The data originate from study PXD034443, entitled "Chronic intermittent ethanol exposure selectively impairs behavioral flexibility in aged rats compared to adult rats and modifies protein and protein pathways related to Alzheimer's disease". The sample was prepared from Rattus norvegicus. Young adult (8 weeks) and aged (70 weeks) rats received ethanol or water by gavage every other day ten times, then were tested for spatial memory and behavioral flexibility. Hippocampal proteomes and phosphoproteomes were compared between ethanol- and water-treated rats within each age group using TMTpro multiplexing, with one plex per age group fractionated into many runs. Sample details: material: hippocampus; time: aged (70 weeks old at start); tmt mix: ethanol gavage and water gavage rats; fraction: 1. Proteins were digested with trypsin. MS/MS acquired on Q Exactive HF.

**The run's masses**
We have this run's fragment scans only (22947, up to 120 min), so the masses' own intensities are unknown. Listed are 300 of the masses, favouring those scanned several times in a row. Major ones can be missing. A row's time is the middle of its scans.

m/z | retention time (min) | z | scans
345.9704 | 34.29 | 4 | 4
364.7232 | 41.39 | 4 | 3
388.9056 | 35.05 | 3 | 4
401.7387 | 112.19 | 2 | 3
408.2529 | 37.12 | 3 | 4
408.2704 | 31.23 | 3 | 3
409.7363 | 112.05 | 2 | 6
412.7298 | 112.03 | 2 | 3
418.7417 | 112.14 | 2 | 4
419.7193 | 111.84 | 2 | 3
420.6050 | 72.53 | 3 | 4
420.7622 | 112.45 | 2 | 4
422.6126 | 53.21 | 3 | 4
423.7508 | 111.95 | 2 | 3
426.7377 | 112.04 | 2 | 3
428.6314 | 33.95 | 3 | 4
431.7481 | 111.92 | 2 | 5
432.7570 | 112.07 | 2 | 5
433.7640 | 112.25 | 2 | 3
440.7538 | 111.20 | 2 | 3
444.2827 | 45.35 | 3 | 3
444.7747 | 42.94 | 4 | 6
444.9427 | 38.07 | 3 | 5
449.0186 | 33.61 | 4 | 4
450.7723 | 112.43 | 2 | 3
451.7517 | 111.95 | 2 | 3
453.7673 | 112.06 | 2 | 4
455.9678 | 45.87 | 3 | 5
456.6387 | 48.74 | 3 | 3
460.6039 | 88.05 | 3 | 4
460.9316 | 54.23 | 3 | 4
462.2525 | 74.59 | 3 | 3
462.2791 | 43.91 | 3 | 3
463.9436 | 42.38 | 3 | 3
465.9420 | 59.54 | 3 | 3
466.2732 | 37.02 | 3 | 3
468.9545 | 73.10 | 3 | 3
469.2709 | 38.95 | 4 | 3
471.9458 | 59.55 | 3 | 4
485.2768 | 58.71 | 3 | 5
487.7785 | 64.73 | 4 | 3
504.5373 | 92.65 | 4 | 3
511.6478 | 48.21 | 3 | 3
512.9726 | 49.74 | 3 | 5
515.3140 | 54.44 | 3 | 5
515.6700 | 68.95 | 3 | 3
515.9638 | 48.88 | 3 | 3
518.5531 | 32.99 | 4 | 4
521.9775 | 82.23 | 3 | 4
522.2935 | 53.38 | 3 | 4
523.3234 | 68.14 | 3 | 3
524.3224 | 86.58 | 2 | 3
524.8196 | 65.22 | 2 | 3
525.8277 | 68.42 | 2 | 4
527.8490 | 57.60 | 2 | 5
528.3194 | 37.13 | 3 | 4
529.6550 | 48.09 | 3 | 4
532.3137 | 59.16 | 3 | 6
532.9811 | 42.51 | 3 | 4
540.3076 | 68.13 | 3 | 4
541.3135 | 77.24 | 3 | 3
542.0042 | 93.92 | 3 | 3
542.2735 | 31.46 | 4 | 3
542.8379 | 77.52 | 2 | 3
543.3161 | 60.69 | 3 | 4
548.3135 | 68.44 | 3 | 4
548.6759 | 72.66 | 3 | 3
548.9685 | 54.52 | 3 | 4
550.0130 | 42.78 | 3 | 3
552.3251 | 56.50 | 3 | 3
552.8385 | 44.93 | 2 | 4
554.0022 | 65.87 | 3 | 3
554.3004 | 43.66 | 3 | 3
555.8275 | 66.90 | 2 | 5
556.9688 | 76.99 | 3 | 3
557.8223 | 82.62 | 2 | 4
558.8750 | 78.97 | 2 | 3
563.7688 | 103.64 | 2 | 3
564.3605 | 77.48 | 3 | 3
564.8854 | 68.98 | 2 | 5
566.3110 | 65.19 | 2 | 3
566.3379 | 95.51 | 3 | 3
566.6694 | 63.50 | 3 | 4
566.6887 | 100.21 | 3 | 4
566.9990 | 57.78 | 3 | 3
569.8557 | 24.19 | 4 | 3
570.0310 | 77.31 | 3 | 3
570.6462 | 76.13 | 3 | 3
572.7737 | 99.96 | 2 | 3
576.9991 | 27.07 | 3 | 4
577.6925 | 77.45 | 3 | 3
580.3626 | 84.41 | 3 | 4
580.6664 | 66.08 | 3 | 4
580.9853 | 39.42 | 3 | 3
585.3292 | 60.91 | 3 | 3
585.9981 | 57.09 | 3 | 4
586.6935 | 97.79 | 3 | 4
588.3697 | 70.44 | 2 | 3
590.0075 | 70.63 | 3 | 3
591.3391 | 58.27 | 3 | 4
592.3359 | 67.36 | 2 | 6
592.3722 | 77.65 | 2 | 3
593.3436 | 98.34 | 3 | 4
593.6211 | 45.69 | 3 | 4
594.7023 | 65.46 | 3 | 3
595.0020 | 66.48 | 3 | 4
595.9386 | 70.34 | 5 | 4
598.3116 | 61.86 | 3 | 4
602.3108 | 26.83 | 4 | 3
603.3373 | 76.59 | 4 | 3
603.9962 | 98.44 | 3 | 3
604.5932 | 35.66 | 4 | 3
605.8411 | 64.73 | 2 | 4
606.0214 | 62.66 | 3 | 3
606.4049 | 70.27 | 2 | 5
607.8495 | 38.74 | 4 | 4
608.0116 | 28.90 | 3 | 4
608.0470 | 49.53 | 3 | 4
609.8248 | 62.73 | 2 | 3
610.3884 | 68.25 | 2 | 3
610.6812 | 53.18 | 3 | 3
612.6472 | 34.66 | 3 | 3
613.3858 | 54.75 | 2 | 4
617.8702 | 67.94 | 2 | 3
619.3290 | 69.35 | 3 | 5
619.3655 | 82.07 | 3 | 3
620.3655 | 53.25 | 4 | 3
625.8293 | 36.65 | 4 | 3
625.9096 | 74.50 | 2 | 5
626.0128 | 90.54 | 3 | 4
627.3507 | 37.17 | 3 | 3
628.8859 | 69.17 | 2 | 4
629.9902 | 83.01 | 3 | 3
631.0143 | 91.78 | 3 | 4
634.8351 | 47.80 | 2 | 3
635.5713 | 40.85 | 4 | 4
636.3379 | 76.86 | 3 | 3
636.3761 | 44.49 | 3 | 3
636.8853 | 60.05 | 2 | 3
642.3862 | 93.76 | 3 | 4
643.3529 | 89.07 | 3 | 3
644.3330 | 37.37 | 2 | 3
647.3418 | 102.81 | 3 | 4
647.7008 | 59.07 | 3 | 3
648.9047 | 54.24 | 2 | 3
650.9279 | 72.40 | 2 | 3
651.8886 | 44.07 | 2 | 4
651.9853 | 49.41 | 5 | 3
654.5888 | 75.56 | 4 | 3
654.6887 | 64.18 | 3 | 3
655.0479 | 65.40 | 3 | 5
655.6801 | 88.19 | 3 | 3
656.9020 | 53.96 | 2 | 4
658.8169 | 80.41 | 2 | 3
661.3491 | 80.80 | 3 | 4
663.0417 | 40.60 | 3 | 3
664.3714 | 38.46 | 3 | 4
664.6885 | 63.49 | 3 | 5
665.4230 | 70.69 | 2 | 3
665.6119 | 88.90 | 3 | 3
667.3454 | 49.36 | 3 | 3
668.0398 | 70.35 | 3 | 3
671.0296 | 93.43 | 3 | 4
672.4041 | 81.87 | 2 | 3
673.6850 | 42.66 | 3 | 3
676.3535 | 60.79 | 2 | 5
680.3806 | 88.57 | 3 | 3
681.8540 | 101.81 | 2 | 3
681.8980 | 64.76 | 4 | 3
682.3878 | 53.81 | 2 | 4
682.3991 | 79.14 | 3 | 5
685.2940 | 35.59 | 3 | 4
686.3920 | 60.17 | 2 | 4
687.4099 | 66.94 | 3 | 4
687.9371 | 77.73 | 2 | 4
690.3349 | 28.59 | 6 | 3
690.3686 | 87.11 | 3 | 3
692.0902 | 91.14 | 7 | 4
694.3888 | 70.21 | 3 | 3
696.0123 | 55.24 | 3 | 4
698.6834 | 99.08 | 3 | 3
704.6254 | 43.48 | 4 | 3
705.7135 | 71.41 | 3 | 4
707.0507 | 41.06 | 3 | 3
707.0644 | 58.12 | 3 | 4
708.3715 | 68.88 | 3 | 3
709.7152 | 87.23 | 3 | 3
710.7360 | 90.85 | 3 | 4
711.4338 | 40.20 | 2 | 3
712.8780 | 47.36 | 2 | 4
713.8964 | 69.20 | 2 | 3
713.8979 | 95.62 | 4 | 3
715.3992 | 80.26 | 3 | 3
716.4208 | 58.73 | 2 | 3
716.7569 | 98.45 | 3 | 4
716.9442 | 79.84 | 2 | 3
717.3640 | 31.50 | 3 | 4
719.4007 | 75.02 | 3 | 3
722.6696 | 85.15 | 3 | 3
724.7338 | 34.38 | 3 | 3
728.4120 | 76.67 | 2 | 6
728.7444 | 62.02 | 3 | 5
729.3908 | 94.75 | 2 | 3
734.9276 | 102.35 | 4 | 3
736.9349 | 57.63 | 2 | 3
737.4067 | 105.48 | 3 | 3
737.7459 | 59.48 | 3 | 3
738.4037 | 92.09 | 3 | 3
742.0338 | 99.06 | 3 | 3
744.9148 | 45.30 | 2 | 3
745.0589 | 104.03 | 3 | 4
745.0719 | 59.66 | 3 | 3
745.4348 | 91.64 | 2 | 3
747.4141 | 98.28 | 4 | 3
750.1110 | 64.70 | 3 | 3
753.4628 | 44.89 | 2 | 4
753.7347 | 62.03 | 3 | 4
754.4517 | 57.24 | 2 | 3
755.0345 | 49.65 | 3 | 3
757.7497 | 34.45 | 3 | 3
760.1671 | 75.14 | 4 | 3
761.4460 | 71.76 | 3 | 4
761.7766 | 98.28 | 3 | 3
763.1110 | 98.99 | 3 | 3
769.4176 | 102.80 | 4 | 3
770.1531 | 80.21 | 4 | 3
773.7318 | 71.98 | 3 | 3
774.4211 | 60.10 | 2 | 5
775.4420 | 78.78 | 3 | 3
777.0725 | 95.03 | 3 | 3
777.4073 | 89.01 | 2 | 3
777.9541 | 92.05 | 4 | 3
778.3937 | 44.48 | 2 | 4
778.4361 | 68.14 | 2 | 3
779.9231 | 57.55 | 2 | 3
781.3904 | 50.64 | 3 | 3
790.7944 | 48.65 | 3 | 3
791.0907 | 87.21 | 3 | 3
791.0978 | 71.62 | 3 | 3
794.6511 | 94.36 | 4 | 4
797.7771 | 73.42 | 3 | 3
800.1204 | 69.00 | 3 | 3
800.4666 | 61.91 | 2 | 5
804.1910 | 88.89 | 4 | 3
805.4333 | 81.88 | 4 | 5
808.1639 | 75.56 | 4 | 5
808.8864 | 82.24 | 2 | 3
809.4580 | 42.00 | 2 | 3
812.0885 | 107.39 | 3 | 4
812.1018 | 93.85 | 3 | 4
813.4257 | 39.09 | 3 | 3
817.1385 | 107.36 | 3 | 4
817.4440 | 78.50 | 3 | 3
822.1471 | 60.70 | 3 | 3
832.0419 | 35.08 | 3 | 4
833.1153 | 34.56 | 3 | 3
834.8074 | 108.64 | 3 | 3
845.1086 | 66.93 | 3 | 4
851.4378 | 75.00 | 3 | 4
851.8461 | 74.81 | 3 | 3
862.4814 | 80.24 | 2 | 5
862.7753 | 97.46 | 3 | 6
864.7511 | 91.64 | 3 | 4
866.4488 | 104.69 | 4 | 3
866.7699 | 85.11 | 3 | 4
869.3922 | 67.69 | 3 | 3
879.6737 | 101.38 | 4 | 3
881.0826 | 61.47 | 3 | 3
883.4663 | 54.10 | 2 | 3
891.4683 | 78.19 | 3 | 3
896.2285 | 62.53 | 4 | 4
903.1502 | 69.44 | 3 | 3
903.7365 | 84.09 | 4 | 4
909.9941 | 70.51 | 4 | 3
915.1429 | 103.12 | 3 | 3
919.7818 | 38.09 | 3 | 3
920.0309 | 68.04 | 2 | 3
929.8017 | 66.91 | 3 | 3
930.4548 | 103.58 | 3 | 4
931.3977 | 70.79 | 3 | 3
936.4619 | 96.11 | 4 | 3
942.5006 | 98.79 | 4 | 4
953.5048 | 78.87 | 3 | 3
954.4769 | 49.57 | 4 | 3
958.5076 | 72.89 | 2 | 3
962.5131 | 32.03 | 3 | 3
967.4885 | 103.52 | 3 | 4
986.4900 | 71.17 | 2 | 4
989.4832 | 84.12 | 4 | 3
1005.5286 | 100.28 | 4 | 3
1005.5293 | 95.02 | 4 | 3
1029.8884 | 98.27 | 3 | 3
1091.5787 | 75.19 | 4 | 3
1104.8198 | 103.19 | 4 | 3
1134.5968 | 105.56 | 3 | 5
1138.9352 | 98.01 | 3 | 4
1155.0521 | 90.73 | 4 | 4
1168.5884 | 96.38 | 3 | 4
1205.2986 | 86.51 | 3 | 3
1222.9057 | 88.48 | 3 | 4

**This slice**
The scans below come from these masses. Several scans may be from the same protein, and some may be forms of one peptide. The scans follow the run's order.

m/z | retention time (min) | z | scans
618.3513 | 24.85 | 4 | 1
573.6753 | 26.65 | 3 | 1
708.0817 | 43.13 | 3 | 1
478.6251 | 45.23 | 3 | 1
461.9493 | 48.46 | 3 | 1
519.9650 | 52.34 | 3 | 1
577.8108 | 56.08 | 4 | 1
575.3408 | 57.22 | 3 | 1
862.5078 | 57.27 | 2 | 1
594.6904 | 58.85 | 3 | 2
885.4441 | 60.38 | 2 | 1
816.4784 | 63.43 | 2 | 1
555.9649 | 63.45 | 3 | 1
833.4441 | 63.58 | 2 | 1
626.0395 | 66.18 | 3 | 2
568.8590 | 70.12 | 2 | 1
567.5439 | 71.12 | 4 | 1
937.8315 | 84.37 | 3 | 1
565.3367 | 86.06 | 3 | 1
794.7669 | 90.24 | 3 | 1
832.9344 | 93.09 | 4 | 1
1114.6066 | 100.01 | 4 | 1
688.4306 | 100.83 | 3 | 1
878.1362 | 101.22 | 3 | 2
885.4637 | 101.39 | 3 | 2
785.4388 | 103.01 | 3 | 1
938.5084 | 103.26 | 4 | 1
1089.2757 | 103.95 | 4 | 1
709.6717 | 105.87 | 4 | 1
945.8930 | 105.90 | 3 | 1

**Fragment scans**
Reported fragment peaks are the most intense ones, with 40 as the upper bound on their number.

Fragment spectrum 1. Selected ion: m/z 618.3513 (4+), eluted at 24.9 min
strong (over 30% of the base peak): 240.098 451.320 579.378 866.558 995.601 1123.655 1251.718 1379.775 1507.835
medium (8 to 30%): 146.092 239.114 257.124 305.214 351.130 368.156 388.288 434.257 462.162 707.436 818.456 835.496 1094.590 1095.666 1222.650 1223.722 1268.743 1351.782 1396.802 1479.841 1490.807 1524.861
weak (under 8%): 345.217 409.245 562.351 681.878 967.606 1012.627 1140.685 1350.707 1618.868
Proposed sequence: [+304.2071]-EK[+304.2071]EQQQQQQQQK[+304.2071], 0.99
From: ATP-binding cassette sub-family F member 1 (Abcf1, Q6MG08)
Assignments: y1 at 451.320; y2 at 579.378; y3 at 707.436; y4 at 835.496; b1 at 434.257; b2 at 866.558; b3 at 995.601; b4 at 1123.655; b5 at 1251.718; b6 at 1379.775; b7 at 1507.835; b8^2 at 818.456; y2-NH3 at 562.351; b6-NH3^2 at 681.878; b7-NH3 at 1490.807; b8-NH3 at 1618.868; a3 at 967.606; a4 at 1095.666; a5 at 1223.722; a6 at 1351.782; a7 at 1479.841; int(QQ) at 257.124; intact tag at 305.214

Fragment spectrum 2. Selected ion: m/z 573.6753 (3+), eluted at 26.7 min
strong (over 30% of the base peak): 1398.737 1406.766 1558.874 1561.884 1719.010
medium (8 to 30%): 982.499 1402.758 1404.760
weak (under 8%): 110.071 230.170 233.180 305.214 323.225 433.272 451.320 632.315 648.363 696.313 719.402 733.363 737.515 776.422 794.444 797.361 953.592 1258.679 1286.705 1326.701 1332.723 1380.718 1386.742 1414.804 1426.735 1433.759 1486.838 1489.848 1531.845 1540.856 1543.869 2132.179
Proposed sequence: [+304.2071]-K[+304.2071]SEGEEK[+304.2071], 0.90
From: RING-type E3 ubiquitin transferase (Dzip3, D4A1V8)
Assignments: y1 at 451.320; y6 at 982.499; b1 at 737.515; b3 at 953.592; precursor at 1719.010; intact tag at 305.214

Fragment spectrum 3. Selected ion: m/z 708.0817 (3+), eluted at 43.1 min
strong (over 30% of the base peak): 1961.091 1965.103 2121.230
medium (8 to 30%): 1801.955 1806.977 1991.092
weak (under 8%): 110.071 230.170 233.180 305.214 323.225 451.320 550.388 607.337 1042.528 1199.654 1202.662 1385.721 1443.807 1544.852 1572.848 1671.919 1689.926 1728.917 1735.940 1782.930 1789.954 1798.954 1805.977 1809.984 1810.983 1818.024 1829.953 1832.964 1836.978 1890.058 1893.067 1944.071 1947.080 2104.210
Proposed sequence: none found

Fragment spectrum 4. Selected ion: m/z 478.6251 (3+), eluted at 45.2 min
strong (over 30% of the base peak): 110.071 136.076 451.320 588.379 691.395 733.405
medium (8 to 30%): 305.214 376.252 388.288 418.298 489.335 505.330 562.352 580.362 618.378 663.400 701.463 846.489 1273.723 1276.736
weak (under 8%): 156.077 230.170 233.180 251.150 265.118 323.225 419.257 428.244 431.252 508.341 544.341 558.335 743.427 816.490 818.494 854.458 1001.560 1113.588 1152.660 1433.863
Proposed sequence: [+304.2071]-ALEDLHK[+304.2071], 0.99
From: Transcription factor JunD (Jund, P52909)
Assignments: y1 at 451.320; y2 at 588.379; y3 at 701.463; y4 at 816.490; b1 at 376.252; b2 at 489.335; b3 at 618.378; b4 at 733.405; b5 at 846.489; a5 at 818.494; precursor at 1433.863; int(LH) at 251.150; Imm-H at 110.071; intact tag at 305.214

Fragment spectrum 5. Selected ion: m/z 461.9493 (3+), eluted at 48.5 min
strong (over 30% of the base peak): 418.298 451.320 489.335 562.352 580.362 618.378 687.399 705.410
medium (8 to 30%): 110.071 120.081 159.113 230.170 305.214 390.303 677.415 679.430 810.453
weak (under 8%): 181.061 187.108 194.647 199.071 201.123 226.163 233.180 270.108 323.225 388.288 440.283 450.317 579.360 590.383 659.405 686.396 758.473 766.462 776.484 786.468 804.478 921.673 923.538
Proposed sequence: [+304.2071]-LAESVEK[+304.2071], 0.99
From: FACT complex subunit (Supt16h, D4A4J0)
Assignments: y1 at 451.320; y1^2 at 226.163; y2 at 580.362; y3 at 679.430; y4 at 766.462; b1 at 418.298; b2 at 489.335; b3 at 618.378; b4 at 705.410; b5 at 804.478; y2-H2O at 562.352; b4-H2O at 687.399; b5-H2O at 786.468; a1 at 390.303; a3 at 590.383; a4 at 677.415; a5 at 776.484; int(SV-CO) at 159.113; int(SV) at 187.108; intact tag at 305.214

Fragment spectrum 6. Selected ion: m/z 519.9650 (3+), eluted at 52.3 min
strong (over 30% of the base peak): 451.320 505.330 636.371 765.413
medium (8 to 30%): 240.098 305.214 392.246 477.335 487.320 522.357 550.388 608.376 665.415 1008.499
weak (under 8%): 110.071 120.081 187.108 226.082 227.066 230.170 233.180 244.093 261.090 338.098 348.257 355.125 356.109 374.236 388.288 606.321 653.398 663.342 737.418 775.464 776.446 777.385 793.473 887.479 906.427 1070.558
Proposed sequence: [+304.2071]-SLMEQDVK[+304.2071], 0.99
From: FERM domain containing kindlin 2 (Fermt2, A0A8I6G699)
Assignments: y1 at 451.320; y2 at 550.388; y3 at 665.415; y4 at 793.473; b1 at 392.246; b2 at 505.330; b3 at 636.371; b4 at 765.413; b6 at 1008.499; y4-H2O at 775.464; y4-NH3 at 776.446; b2-H2O at 487.320; a2 at 477.335; a3 at 608.376; a4 at 737.418; int(QD) at 244.093; int(ME) at 261.090; intact tag at 305.214

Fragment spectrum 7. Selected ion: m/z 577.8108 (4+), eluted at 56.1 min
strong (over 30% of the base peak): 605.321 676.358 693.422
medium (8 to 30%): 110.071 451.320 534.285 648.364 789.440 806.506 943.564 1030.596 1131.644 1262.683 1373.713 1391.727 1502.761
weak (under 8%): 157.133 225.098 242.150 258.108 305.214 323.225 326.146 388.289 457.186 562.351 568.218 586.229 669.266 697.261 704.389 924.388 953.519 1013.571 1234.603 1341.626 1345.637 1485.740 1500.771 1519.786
Proposed sequence: [+304.2071]-GDGAALQEMTSHINQK[+304.2071], 0.99
From: Pre-rRNA-processing protein TSR2 homolog (Tsr2, A0A8I5ZLR7)
Assignments: y1 at 451.320; y3 at 693.422; y4 at 806.506; y5 at 943.564; y6 at 1030.596; y7 at 1131.644; y8 at 1262.683; y9 at 1391.727; y10 at 1519.786; b3 at 534.285; b4 at 605.321; b5 at 676.358; b6 at 789.440; y2-NH3 at 562.351; y6-NH3 at 1013.571; y9-H2O at 1373.713; y10-NH3 at 1502.761; a5 at 648.364; int(SH) at 225.098; int(LQ) at 242.150; int(QE) at 258.108; int(TSH) at 326.146; int(MTSH) at 457.186; Imm-H at 110.071; intact tag at 305.214

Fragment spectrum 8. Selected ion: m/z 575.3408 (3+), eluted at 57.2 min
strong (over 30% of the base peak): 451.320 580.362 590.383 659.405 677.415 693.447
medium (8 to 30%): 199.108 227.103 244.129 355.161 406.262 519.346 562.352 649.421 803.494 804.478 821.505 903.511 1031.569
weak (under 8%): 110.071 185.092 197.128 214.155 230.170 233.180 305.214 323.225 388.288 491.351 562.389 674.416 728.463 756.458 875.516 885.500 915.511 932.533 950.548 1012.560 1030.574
Proposed sequence: [+304.2071]-TLASPEQLEK[+304.2071], 0.99
From: TSC22 domain family protein 3 (Tsc22d3, Q9EQZ1)
Assignments: y1 at 451.320; y2 at 580.362; y3 at 693.447; y4 at 821.505; y5 at 950.548; b1 at 406.262; b2 at 519.346; b3 at 590.383; b4 at 677.415; b6 at 903.511; b7 at 1031.569; y2-H2O at 562.352; y4-H2O at 803.494; y4-NH3 at 804.478; y5-H2O at 932.533; y6-NH3 at 1030.574; b4-H2O at 659.405; b5-H2O at 756.458; b6-H2O at 885.500; a2 at 491.351; a3 at 562.389; a4 at 649.421; a6 at 875.516; int(SP) at 185.092; int(PE-CO) at 199.108; int(PE) at 227.103; int(PEQ) at 355.161; intact tag at 305.214

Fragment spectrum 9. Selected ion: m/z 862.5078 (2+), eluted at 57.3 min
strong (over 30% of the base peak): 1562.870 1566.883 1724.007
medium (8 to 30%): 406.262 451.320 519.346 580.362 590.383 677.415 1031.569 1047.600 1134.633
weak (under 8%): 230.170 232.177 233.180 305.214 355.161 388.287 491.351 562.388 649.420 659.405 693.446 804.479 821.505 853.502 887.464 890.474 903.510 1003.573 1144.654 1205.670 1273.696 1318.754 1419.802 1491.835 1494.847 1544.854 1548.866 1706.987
The same neutral mass as scan 8, in a different charge state and at about the same time. Recurring here: that scan's b3, b4, b6, b7, y1, y2, y3 and y4.
Proposed sequence: [+304.2071]-TLASPEQLEK[+304.2071], 0.99
From: TSC22 domain family protein 3 (Tsc22d3, Q9EQZ1)
Assignments: y1 at 451.320; y2 at 580.362; y3 at 693.446; y4 at 821.505; y6 at 1047.600; y7 at 1134.633; y8 at 1205.670; y9 at 1318.754; b1 at 406.262; b2 at 519.346; b3 at 590.383; b4 at 677.415; b6 at 903.510; b7 at 1031.569; b8 at 1144.654; b9 at 1273.696; y4-NH3 at 804.479; b4-H2O at 659.405; a2 at 491.351; a3 at 562.388; a4 at 649.420; a7 at 1003.573; precursor-H2O^2 at 853.502; precursor at 1724.007; int(PEQ) at 355.161; intact tag at 305.214

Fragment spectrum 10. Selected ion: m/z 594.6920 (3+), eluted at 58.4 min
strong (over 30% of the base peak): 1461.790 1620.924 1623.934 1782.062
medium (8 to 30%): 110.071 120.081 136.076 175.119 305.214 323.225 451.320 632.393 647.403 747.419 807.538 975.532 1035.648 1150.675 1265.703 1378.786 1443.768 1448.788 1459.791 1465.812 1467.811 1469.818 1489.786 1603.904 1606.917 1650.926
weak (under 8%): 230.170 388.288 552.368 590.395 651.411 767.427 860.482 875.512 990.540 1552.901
Proposed sequence: [+304.2071]-VIDDLDTVK[+304.2071]R, 0.99
From: E3 ubiquitin-protein ligase MIB2 (Mib2, Q68LP1)
Assignments: y1 at 175.119; y4 at 807.538; y6 at 1035.648; y7 at 1150.675; y8 at 1265.703; y9 at 1378.786; b3 at 632.393; b4 at 747.419; b6 at 975.532; y2-NH3 at 590.395; precursor at 1782.062; intact tag at 305.214

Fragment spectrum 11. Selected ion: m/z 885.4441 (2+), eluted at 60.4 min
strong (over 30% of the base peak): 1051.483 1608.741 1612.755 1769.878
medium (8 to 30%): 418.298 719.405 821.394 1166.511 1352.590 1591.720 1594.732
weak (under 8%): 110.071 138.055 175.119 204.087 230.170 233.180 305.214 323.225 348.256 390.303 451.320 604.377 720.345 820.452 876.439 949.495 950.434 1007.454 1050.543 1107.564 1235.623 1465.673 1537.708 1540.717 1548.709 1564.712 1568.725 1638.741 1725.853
Proposed sequence: [+304.2071]-LWDTETGQC[+57.0215]ISR, 0.99
From: Pre-mRNA-processing factor 17 (Cdc40, B2RYC1)
Assignments: y1 at 175.119; y6 at 720.345; y7 at 821.394; y8 at 950.434; y9 at 1051.483; y10 at 1166.511; y11 at 1352.590; b1 at 418.298; b2 at 604.377; b3 at 719.405; b4 at 820.452; b5 at 949.495; b6 at 1050.543; b7 at 1107.564; b8 at 1235.623; a1 at 390.303; precursor-H2O^2 at 876.439; precursor at 1769.878; intact tag at 305.214

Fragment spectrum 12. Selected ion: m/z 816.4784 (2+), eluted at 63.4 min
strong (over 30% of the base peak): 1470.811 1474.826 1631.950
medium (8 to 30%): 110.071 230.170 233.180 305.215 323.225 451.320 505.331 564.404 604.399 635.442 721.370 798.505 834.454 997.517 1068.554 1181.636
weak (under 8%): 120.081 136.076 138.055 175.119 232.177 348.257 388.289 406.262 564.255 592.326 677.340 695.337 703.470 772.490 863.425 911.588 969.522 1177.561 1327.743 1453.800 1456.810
Proposed sequence: [+304.2071]-GTEELYAIK[+304.2071], 0.98
From: Protein kinase C alpha type (Prkca, P05696)
Assignments: y1 at 451.320; y2 at 564.404; y3 at 635.442; y4 at 798.505; y5 at 911.588; b3 at 592.326; b4 at 721.370; b5 at 834.454; b6 at 997.517; b7 at 1068.554; b8 at 1181.636; a6 at 969.522; precursor at 1631.950; Imm-Y at 136.076; intact tag at 305.215

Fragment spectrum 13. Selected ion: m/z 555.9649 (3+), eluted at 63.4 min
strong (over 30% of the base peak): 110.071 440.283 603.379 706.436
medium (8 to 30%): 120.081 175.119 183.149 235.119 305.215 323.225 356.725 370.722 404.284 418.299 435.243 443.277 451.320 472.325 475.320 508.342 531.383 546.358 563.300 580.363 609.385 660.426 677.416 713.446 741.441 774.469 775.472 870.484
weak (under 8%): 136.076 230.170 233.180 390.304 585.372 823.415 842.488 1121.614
Proposed sequence: [+304.2071]-EEPYFGMGK[+304.2071], 0.90
From: Alpha-ketoglutarate-dependent dioxygenase FTO (Fto, Q2A121)
Assignments: y1 at 451.320; y2 at 508.342; b2 at 563.300; b4 at 823.415; Imm-F at 120.081; Imm-Y at 136.076; intact tag at 305.215

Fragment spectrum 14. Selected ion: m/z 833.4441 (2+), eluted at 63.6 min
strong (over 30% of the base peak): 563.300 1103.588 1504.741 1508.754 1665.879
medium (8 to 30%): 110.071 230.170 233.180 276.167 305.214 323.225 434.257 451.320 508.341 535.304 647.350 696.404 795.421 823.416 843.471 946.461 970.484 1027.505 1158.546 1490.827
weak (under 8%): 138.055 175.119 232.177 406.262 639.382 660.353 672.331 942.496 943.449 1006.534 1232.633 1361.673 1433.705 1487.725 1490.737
Same neutral mass as scan 13, in a different charge state and at about the same time. The peaks in common include that scan's b2, b4, y1 and y2.
Proposed sequence: [+304.2071]-EEPYFGMGK[+304.2071], 0.99
From: Alpha-ketoglutarate-dependent dioxygenase FTO (Fto, Q2A121)
Assignments: y1 at 451.320; y2 at 508.341; y3 at 639.382; y4 at 696.404; y5 at 843.471; y6 at 1006.534; y7 at 1103.588; y8 at 1232.633; b1 at 434.257; b2 at 563.300; b3 at 660.353; b4 at 823.416; b5 at 970.484; b6 at 1027.505; b7 at 1158.546; a1 at 406.262; a2 at 535.304; a4 at 795.421; precursor at 1665.879; intact tag at 305.214

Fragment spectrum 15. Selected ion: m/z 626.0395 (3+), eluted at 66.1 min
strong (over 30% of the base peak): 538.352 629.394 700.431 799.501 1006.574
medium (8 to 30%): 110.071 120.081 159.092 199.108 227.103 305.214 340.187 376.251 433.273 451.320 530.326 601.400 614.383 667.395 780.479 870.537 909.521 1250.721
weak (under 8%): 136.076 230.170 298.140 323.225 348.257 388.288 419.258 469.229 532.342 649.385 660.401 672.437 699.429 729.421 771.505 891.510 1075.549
Proposed sequence: [+304.2071]-AGPVAVAPELESK[+304.2071], 0.99
From: Amino acid transporter (Slc1a4, A6JQ21)
Assignments: y1 at 451.320; y2 at 538.352; y3 at 667.395; y4 at 780.479; y5 at 909.521; y6 at 1006.574; b1 at 376.251; b2 at 433.273; b3 at 530.326; b4 at 629.394; b5 at 700.431; b6 at 799.501; b7 at 870.537; y3-H2O at 649.385; y5-H2O at 891.510; a1 at 348.257; a4 at 601.400; a5 at 672.437; a6 at 771.505; int(PE-CO) at 199.108; int(PE) at 227.103; int(APE) at 298.140; int(PEL) at 340.187; int(PELE) at 469.229; intact tag at 305.214

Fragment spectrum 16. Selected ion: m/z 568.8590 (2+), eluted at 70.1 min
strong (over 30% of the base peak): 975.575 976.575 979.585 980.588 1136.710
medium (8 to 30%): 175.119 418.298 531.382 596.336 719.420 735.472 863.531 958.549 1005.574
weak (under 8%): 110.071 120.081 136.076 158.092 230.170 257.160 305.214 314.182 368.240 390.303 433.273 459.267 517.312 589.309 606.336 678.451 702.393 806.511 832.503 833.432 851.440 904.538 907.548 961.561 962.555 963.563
Proposed sequence: [+304.2071]-LLFGAGVR, 0.99
From: Pre-rRNA-processing protein TSR2 homolog (Tsr2, A0A8I5ZLR7)
Assignments: y1 at 175.119; y5 at 459.267; y6 at 606.336; y7 at 719.420; b1 at 418.298; b2 at 531.382; b3 at 678.451; b4 at 735.472; b5 at 806.511; b6 at 863.531; y1-NH3 at 158.092; y2-NH3 at 257.160; y3-NH3 at 314.182; y6-NH3 at 589.309; y7-NH3 at 702.393; a1 at 390.303; precursor at 1136.710; Imm-F at 120.081; intact tag at 305.214

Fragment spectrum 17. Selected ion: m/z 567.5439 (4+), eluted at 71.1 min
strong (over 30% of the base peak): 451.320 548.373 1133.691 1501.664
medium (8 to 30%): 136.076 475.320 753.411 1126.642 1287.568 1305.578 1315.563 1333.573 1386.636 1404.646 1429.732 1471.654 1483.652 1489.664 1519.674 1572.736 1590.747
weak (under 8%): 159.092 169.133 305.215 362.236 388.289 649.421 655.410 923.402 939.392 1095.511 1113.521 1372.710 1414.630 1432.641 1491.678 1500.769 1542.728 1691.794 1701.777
Proposed sequence: unidentified

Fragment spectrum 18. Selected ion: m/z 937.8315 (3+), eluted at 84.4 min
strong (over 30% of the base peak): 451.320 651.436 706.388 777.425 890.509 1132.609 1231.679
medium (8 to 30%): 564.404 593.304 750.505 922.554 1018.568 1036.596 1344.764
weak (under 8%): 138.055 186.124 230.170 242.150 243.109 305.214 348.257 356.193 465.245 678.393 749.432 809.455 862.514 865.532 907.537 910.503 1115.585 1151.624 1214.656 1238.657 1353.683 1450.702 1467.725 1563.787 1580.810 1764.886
Proposed sequence: [+304.2071]-C[+57.0215]QLALQNVLNDSDNGDVSLK[+304.2071], 0.99
From: Alpha-ketoglutarate-dependent dioxygenase FTO (Fto, Q2A121)
Assignments: y1 at 451.320; y2 at 564.404; y3 at 651.436; y4 at 750.505; y5 at 865.532; y6 at 922.554; y7 at 1036.596; y8 at 1151.624; y9 at 1238.657; y10 at 1353.683; y11 at 1467.725; y12 at 1580.810; b1 at 465.245; b2 at 593.304; b3 at 706.388; b4 at 777.425; b5 at 890.509; b6 at 1018.568; b7 at 1132.609; b8 at 1231.679; b9 at 1344.764; y11-NH3 at 1450.702; y12-NH3 at 1563.787; b7-NH3 at 1115.585; b8-NH3 at 1214.656; a3 at 678.393; a4 at 749.432; a5 at 862.514; int(QL) at 242.150; int(QN) at 243.109; int(LQN) at 356.193; intact tag at 305.214

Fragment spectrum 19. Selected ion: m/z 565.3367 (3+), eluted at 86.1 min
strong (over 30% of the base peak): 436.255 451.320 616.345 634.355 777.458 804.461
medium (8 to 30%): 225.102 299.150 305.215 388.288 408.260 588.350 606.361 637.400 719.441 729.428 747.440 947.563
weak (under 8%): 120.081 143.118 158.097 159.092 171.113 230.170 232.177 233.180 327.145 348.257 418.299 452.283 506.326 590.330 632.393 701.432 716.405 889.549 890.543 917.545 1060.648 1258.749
Proposed sequence: [+304.2071]-MPTLGLGT[-18.0106]WK[+304.2071], 0.90
From: Aldo-keto reductase family 1 member B1 (Akr1b1, P07943)
Assignments: y1 at 451.320; y2 at 637.400; y4 at 777.458; y5 at 890.543; y6 at 947.563; y7 at 1060.648; y9 at 1258.749; b1 at 436.255; b3 at 634.355; b4 at 747.440; b5 at 804.461; b6 at 917.545; b3-H2O at 616.345; b4-H2O at 729.428; a1 at 408.260; a3 at 606.361; a4 at 719.441; a6 at 889.549; int(LG-CO) at 143.118; int(LG) at 171.113; int(GT[-18.0106]W) at 327.145; Imm-W at 159.092; intact tag at 305.215

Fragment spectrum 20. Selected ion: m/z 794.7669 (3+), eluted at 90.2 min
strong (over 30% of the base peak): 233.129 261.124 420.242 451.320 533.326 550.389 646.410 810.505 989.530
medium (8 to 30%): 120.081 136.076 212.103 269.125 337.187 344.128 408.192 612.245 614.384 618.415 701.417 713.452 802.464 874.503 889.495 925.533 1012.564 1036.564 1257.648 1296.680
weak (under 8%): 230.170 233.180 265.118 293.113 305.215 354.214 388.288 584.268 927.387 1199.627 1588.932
Proposed sequence: [+304.2071]-N[+0.9840]LIPMDPNGLSDPYVK[+304.2071], 0.99
From: Protein kinase C alpha type (Prkca, P05696) (or a close relative)
Assignments: y1 at 451.320; y2 at 550.389; y3 at 713.452; y4 at 810.505; y5 at 925.533; y6 at 1012.564; b1 at 420.242; b2 at 533.326; b3 at 646.410; b5 at 874.503; b6 at 989.530; b9 at 1257.648; a3 at 618.415; int(PN) at 212.103; int(PY-CO) at 233.129; int(PY) at 261.124; int(PNG) at 269.125; int(PMD) at 344.128; int(PNGLSD) at 584.268; int(PMDPNG) at 612.245; Imm-Y at 136.076; intact tag at 305.215

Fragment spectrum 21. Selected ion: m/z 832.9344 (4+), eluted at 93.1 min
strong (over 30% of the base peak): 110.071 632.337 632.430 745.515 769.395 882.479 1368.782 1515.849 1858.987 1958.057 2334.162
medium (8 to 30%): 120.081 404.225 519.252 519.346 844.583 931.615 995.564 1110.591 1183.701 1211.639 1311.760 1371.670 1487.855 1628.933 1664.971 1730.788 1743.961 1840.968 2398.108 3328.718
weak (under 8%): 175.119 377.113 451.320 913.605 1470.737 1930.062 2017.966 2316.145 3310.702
Proposed sequence: [+304.2071]-TLLIVSHDQGFLDDVC[+57.0215]TDIIHLDTQR, 0.99
From: ATP-binding cassette sub-family F member 1 (Abcf1, Q6MG08)
Assignments: y1 at 175.119; y3 at 404.225; y4 at 519.252; y5 at 632.337; y6 at 769.395; y7 at 882.479; y8 at 995.564; y9 at 1110.591; y10 at 1211.639; y11 at 1371.670; y12 at 1470.737; y17 at 2017.966; y20 at 2398.108; b2 at 519.346; b3 at 632.430; b4 at 745.515; b5 at 844.583; b6 at 931.615; b8 at 1183.701; b9 at 1311.760; b10 at 1368.782; b11 at 1515.849; b12 at 1628.933; b13 at 1743.961; b14 at 1858.987; b15 at 1958.057; b18 at 2334.162; b6-H2O at 913.605; b14-H2O at 1840.968; b18-H2O at 2316.145; a11 at 1487.855; a15 at 1930.062; precursor at 3328.718; int(C[+57.0215]TD) at 377.113; Imm-H at 110.071; Imm-F at 120.081

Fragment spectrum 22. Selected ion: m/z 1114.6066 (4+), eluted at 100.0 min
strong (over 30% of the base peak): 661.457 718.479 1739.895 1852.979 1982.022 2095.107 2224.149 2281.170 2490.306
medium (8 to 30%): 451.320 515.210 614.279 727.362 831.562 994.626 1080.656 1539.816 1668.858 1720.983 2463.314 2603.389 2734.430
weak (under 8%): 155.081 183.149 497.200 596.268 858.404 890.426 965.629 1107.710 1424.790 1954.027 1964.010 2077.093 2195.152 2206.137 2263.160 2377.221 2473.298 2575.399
Proposed sequence: [+304.2071]-K[+304.2071]LDDQSEDEALELEGPLIMPGSGTDVLYIGPLK[+304.2071], 0.99
From: FERM domain containing kindlin 2 (Fermt2, A0A8I6G699)
Assignments: y1 at 451.320; y3 at 661.457; y4 at 718.479; y5 at 831.562; y6 at 994.626; y7 at 1107.710; y14 at 1720.983; b3 at 965.629; b4 at 1080.656; b7 at 1424.790; b8 at 1539.816; b9 at 1668.858; b10 at 1739.895; b11 at 1852.979; b12 at 1982.022; b13 at 2095.107; b14 at 2224.149; b15 at 2281.170; b12-H2O at 1964.010; b13-H2O at 2077.093; b14-H2O at 2206.137; b15-H2O at 2263.160; b17-H2O at 2473.298; a12 at 1954.027; int(GP) at 155.081; int(PGSGTD) at 515.210

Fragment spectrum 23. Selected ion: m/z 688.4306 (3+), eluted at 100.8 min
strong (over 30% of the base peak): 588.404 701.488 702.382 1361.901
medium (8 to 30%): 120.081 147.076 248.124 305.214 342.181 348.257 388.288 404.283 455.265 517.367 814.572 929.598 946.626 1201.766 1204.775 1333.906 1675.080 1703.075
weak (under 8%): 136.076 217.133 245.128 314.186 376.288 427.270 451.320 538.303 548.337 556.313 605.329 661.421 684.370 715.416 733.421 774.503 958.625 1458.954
Proposed sequence: [+304.2071]-VLALLDK[+304.2071]PPFLTQ, 0.99
From: Protein kinase C alpha type (Prkca, P05696)
Assignments: y1 at 147.076; y2 at 248.124; y5 at 605.329; y6 at 702.382; b1 at 404.283; b2 at 517.367; b3 at 588.404; b4 at 701.488; b5 at 814.572; b6 at 929.598; b7 at 1361.901; b8 at 1458.954; b10 at 1703.075; y6-H2O at 684.370; a1 at 376.288; a7 at 1333.906; a10 at 1675.080; int(PF-CO) at 217.133; int(PF) at 245.128; int(PPF) at 342.181; int(PPFL) at 455.265; int(DK[+304.2071]) at 548.337; int(PPFLT) at 556.313; int(LDK[+304.2071]) at 661.421; int(LLDK[+304.2071]) at 774.503; Imm-F at 120.081; intact tag at 305.214

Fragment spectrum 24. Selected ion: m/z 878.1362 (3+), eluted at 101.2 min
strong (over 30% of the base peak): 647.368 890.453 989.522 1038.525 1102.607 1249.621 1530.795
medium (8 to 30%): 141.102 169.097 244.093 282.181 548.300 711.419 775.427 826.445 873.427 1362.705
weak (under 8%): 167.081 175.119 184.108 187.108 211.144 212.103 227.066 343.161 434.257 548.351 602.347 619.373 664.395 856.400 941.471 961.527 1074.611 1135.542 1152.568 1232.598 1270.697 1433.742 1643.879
Proposed sequence: [+304.2071]-ENVQDVLPALPNPDDYFLLR, 0.99
From: SEC14-like 2 (S. cerevisiae) (Sec14l2, Q5EBD0) (or a close relative)
Assignments: y1 at 175.119; y4 at 548.351; y5 at 711.419; y6 at 826.445; y7 at 941.471; y8 at 1038.525; y9 at 1152.568; y10 at 1249.621; y11 at 1362.705; y12 at 1433.742; y13 at 1530.795; y14 at 1643.879; b1 at 434.257; b2 at 548.300; b3 at 647.368; b4 at 775.427; b5 at 890.453; b6 at 989.522; b7 at 1102.607; b9 at 1270.697; y9-NH3 at 1135.542; y10-NH3 at 1232.598; b5-NH3 at 873.427; a3 at 619.373; a6 at 961.527; a7 at 1074.611; int(PA-CO) at 141.102; int(PA) at 169.097; int(PN-CO) at 184.108; int(LP) at 211.144; int(PN) at 212.103; int(QD) at 244.093; int(LPA) at 282.181; int(VQD) at 343.161

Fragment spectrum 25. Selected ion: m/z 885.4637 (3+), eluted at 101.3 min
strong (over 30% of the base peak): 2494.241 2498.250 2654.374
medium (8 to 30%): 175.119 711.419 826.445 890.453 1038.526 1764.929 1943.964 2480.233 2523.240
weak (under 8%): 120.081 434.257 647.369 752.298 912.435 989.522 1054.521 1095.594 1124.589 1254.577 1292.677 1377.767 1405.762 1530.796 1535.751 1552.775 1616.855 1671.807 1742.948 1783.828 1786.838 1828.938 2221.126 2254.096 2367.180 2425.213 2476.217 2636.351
Against scan 24, the neutral mass is about 21.98 Da heavier. Recurring here: that scan's b1, b3, y1, y5, y6, y8 and y13. Shifted by that mass: that scan's b5 to 912.435, b7 to 1124.589, b9 to 1292.677.
Proposed sequence: [+304.2071]-ENVQDVLPALPNPDDYFLLR, carrying a sodium ion in place of a proton (+21.982 Da) at an undetermined site, 0.90
From: SEC14-like 2 (S. cerevisiae) (Sec14l2, Q5EBD0) (or a close relative)
Assignments: y1 at 175.119; y5 at 711.419; y6 at 826.445; y8 at 1038.526; y13 at 1530.796; y15 at 1742.948; y19 at 2221.126; b1 at 434.257; b3 at 647.369; b5 at 912.435; b7 at 1124.589; b9 at 1292.677; b10 at 1405.762; b12 at 1616.855; b14 at 1828.938; b15 at 1943.964; b17 at 2254.096; b18 at 2367.180; a10 at 1377.767; precursor at 2654.374; Imm-F at 120.081

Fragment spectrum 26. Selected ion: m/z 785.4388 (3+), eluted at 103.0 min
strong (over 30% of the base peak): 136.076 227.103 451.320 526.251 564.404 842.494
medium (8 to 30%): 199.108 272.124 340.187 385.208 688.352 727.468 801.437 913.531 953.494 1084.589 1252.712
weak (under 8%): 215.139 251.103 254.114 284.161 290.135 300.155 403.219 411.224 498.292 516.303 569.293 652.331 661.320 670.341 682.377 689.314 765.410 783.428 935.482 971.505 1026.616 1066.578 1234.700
Proposed sequence: TSTILGDITSIPELADYIK[+304.2071], 0.99
From: FERM domain containing kindlin 2 (Fermt2, A0A8I6G699)
Assignments: y1 at 451.320; y2 at 564.404; y3 at 727.468; y4 at 842.494; y5 at 913.531; y6 at 1026.616; y8 at 1252.712; b3 at 290.135; b4 at 403.219; b5 at 516.303; b7 at 688.352; b8 at 801.437; y8-H2O at 1234.700; b3-H2O at 272.124; b4-H2O at 385.208; b5-H2O at 498.292; b7-H2O at 670.341; b8-H2O at 783.428; b10-H2O at 971.505; b11-H2O at 1084.589; int(PE-CO) at 199.108; int(TI) at 215.139; int(PE) at 227.103; int(LAD) at 300.155; int(IPE) at 340.187; int(PELA) at 411.224; int(PELAD) at 526.251; int(PELADY) at 689.314; Imm-Y at 136.076

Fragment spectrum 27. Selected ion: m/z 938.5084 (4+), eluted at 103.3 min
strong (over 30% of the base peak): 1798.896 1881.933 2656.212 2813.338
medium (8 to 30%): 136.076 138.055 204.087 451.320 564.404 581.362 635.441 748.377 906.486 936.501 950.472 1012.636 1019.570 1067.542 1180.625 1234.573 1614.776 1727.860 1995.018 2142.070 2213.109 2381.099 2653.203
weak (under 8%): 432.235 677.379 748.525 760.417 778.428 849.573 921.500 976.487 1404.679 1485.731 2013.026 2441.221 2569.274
Proposed sequence: [+304.2071]-LADVMEQHQEELATIEALDAGAVYTLALK[+304.2071], 0.99
From: Cytosolic 10-formyltetrahydrofolate dehydrogenase (Aldh1l1, P28037)
Assignments: y1 at 451.320; y2 at 564.404; y3 at 635.441; y4 at 748.525; y5 at 849.573; y6 at 1012.636; b10 at 1485.731; b11 at 1614.776; b12 at 1727.860; b13 at 1798.896; b14^2 at 950.472; b15 at 2013.026; b16 at 2142.070; b17 at 2213.109; b19 at 2441.221; b21 at 2569.274; b14-H2O at 1881.933; b15-H2O at 1995.018; Imm-Y at 136.076

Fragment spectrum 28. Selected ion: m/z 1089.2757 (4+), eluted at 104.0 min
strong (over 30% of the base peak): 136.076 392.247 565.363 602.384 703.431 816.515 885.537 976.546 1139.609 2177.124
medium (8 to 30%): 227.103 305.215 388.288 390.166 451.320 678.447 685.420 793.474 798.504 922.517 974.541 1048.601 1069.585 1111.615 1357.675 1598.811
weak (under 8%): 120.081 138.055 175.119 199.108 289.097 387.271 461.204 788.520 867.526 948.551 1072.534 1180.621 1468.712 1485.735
Proposed sequence: [+304.2071]-SPLTIC[+57.0215]YPEYAGSNTYEEAAAYIQC[+57.0215]QFEDLNK[+304.2071], 0.90
From: Guanine nucleotide-binding protein G(i) subunit alpha-1 (Gnai1, P10824)
Assignments: y1 at 451.320; y2 at 565.363; y3 at 678.447; y4 at 793.474; y5 at 922.517; y6 at 1069.585; y8 at 1357.675; y9 at 1485.735; y10 at 1598.811; b1 at 392.247; b3 at 602.384; b4 at 703.431; b5 at 816.515; b6 at 976.546; b7 at 1139.609; y7-NH3 at 1180.621; y9-NH3 at 1468.712; b4-H2O at 685.420; b5-H2O at 798.504; a5 at 788.520; a6 at 948.551; a7 at 1111.615; int(PE-CO) at 199.108; int(PE) at 227.103; int(QC[+57.0215]) at 289.097; int(YPE) at 390.166; int(PEYA) at 461.204; Imm-F at 120.081; Imm-Y at 136.076; intact tag at 305.215

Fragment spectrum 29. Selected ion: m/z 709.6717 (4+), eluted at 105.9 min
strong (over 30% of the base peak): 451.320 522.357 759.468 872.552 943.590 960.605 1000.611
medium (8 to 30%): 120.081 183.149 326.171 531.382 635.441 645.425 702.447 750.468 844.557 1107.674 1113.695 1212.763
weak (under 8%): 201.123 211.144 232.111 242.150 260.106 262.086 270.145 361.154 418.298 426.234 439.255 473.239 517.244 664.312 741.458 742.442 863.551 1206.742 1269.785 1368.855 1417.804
Proposed sequence: [+304.2071]-LINGGIAGLVGVTC[+57.0215]VFPIDLAK[+304.2071], 0.99
From: Mitochondrial glutamate carrier 2 (Slc25a18, Q505J6)
Assignments: y1 at 451.320; y2 at 522.357; y3 at 635.441; y4 at 750.468; y5 at 863.551; y6 at 960.605; y7 at 1107.674; y8 at 1206.742; b1 at 418.298; b2 at 531.382; b3 at 645.425; b4 at 702.447; b5 at 759.468; b6 at 872.552; b7 at 943.590; b8 at 1000.611; b9 at 1113.695; b10 at 1212.763; b11 at 1269.785; b12 at 1368.855; b5-H2O at 741.458; b5-NH3 at 742.442; a6 at 844.557; int(PI-CO) at 183.149; int(VT) at 201.123; int(PI) at 211.144; int(C[+57.0215]V-CO) at 232.111; int(GIA) at 242.150; int(C[+57.0215]V) at 260.106; int(TC[+57.0215]) at 262.086; int(PID) at 326.171; int(VTC[+57.0215]) at 361.154; int(PIDL) at 439.255; int(FPID) at 473.239; Imm-F at 120.081

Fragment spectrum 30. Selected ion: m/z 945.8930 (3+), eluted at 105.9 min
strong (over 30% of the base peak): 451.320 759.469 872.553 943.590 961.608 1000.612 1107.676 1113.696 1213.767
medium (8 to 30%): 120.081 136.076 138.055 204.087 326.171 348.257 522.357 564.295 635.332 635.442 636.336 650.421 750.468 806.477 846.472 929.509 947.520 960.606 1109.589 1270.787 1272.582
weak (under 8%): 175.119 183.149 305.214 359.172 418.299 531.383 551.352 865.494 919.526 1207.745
Same neutral mass as scan 29, at another charge and at about the same time. The peaks in common include that scan's b8, b9, y1, y2, y3, y4, y6 and y7.
Proposed sequence: [+304.2071]-LINGGIAGLVGVTC[+57.0215]VFPIDLAK[+304.2071], 0.99
From: Mitochondrial glutamate carrier 2 (Slc25a18, Q505J6)
Assignments: y1 at 451.320; y2 at 522.357; y3 at 635.442; y4 at 750.468; y6 at 960.606; y7 at 1107.676; b1 at 418.299; b2 at 531.383; b5 at 759.469; b6 at 872.553; b7 at 943.590; b8 at 1000.612; b9 at 1113.696; int(PID) at 326.171; Imm-F at 120.081; intact tag at 305.214

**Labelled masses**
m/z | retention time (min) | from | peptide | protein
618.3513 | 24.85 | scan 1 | [+304.2071]-EK[+304.2071]EQQQQQQQQK[+304.2071] | Abcf1
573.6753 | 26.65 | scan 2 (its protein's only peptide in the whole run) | [+304.2071]-K[+304.2071]SEGEEK[+304.2071] | Dzip3 (rests on one peptide)
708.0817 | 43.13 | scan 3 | not assigned | -
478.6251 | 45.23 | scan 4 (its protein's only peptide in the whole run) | [+304.2071]-ALEDLHK[+304.2071] | Jund (rests on one peptide)
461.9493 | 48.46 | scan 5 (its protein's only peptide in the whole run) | [+304.2071]-LAESVEK[+304.2071] | Supt16h (rests on one peptide)
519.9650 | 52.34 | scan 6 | [+304.2071]-SLMEQDVK[+304.2071] | Fermt2
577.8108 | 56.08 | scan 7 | [+304.2071]-GDGAALQEMTSHINQK[+304.2071] | Tsr2
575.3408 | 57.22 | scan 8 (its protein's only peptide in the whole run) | [+304.2071]-TLASPEQLEK[+304.2071] | Tsc22d3 (rests on one peptide)
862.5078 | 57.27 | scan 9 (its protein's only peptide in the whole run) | [+304.2071]-TLASPEQLEK[+304.2071] | Tsc22d3 (rests on one peptide)
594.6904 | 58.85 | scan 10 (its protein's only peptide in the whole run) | [+304.2071]-VIDDLDTVK[+304.2071]R | Mib2 (rests on one peptide)
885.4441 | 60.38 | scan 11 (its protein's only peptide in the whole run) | [+304.2071]-LWDTETGQC[+57.0215]ISR | Cdc40 (rests on one peptide)
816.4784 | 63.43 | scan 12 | [+304.2071]-GTEELYAIK[+304.2071] | Prkca
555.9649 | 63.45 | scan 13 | [+304.2071]-EEPYFGMGK[+304.2071] | Fto
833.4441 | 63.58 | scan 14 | [+304.2071]-EEPYFGMGK[+304.2071] | Fto
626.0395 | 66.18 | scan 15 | [+304.2071]-AGPVAVAPELESK[+304.2071] | Slc1a4
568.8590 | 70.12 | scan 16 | [+304.2071]-LLFGAGVR | Tsr2
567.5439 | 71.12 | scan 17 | not assigned | -
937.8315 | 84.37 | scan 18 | [+304.2071]-C[+57.0215]QLALQNVLNDSDNGDVSLK[+304.2071] | Fto
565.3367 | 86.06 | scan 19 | [+304.2071]-MPTLGLGT[-18.0106]WK[+304.2071] | Akr1b1
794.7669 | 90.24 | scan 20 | [+304.2071]-N[+0.9840]LIPMDPNGLSDPYVK[+304.2071] | Prkca (or a close relative)
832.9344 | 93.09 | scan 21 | [+304.2071]-TLLIVSHDQGFLDDVC[+57.0215]TDIIHLDTQR | Abcf1
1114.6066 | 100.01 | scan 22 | [+304.2071]-K[+304.2071]LDDQSEDEALELEGPLIMPGSGTDVLYIGPLK[+304.2071] | Fermt2
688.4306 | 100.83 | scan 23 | [+304.2071]-VLALLDK[+304.2071]PPFLTQ | Prkca
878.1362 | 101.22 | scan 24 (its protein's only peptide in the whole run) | [+304.2071]-ENVQDVLPALPNPDDYFLLR | Sec14l2 (or a close relative) (rests on one peptide)
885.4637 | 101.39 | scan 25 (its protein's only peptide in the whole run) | [+304.2071]-ENVQDVLPALPNPDDYFLLR and a sodium ion in place of a proton (+21.982 Da), position not fixed by the fragments | Sec14l2 (or a close relative) (rests on one peptide)
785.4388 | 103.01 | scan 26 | TSTILGDITSIPELADYIK[+304.2071] | Fermt2
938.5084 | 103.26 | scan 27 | [+304.2071]-LADVMEQHQEELATIEALDAGAVYTLALK[+304.2071] | Aldh1l1
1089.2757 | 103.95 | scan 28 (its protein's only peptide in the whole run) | [+304.2071]-SPLTIC[+57.0215]YPEYAGSNTYEEAAAYIQC[+57.0215]QFEDLNK[+304.2071] | Gnai1 (rests on one peptide)
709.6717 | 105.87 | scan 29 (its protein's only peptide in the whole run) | [+304.2071]-LINGGIAGLVGVTC[+57.0215]VFPIDLAK[+304.2071] | Slc25a18 (rests on one peptide)
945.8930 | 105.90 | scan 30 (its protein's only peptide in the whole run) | [+304.2071]-LINGGIAGLVGVTC[+57.0215]VFPIDLAK[+304.2071] | Slc25a18 (rests on one peptide)

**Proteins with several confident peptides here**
- Scans 1 and 21: 2 peptides of ATP-binding cassette sub-family F member 1 (Abcf1, Q6MG08). These scans cover residues 61-72 and 494-519 of its 839 residues.
- Scans 6, 22 and 26: 3 peptides of FERM domain containing kindlin 2 (Fermt2, A0A8I6G699). These scans cover residues 390-422, 505-512 and 609-627 of its 927 residues.
- Scans 7 and 16: 2 peptides of Pre-rRNA-processing protein TSR2 homolog (Tsr2, A0A8I5ZLR7). These scans cover residues 11-18 and 139-154 of its 227 residues.
- Scans 12, 20 and 23: 3 peptides of Protein kinase C alpha type (Prkca, P05696). These scans cover residues 182-197, 360-368 and 390-402 of its 672 residues. 1 of the peptides could also come from a close relative.
- Scans 13, 14 and 18: 2 peptides of Alpha-ketoglutarate-dependent dioxygenase FTO (Fto, Q2A121). These scans cover residues 214-222 and 335-354 of its 502 residues.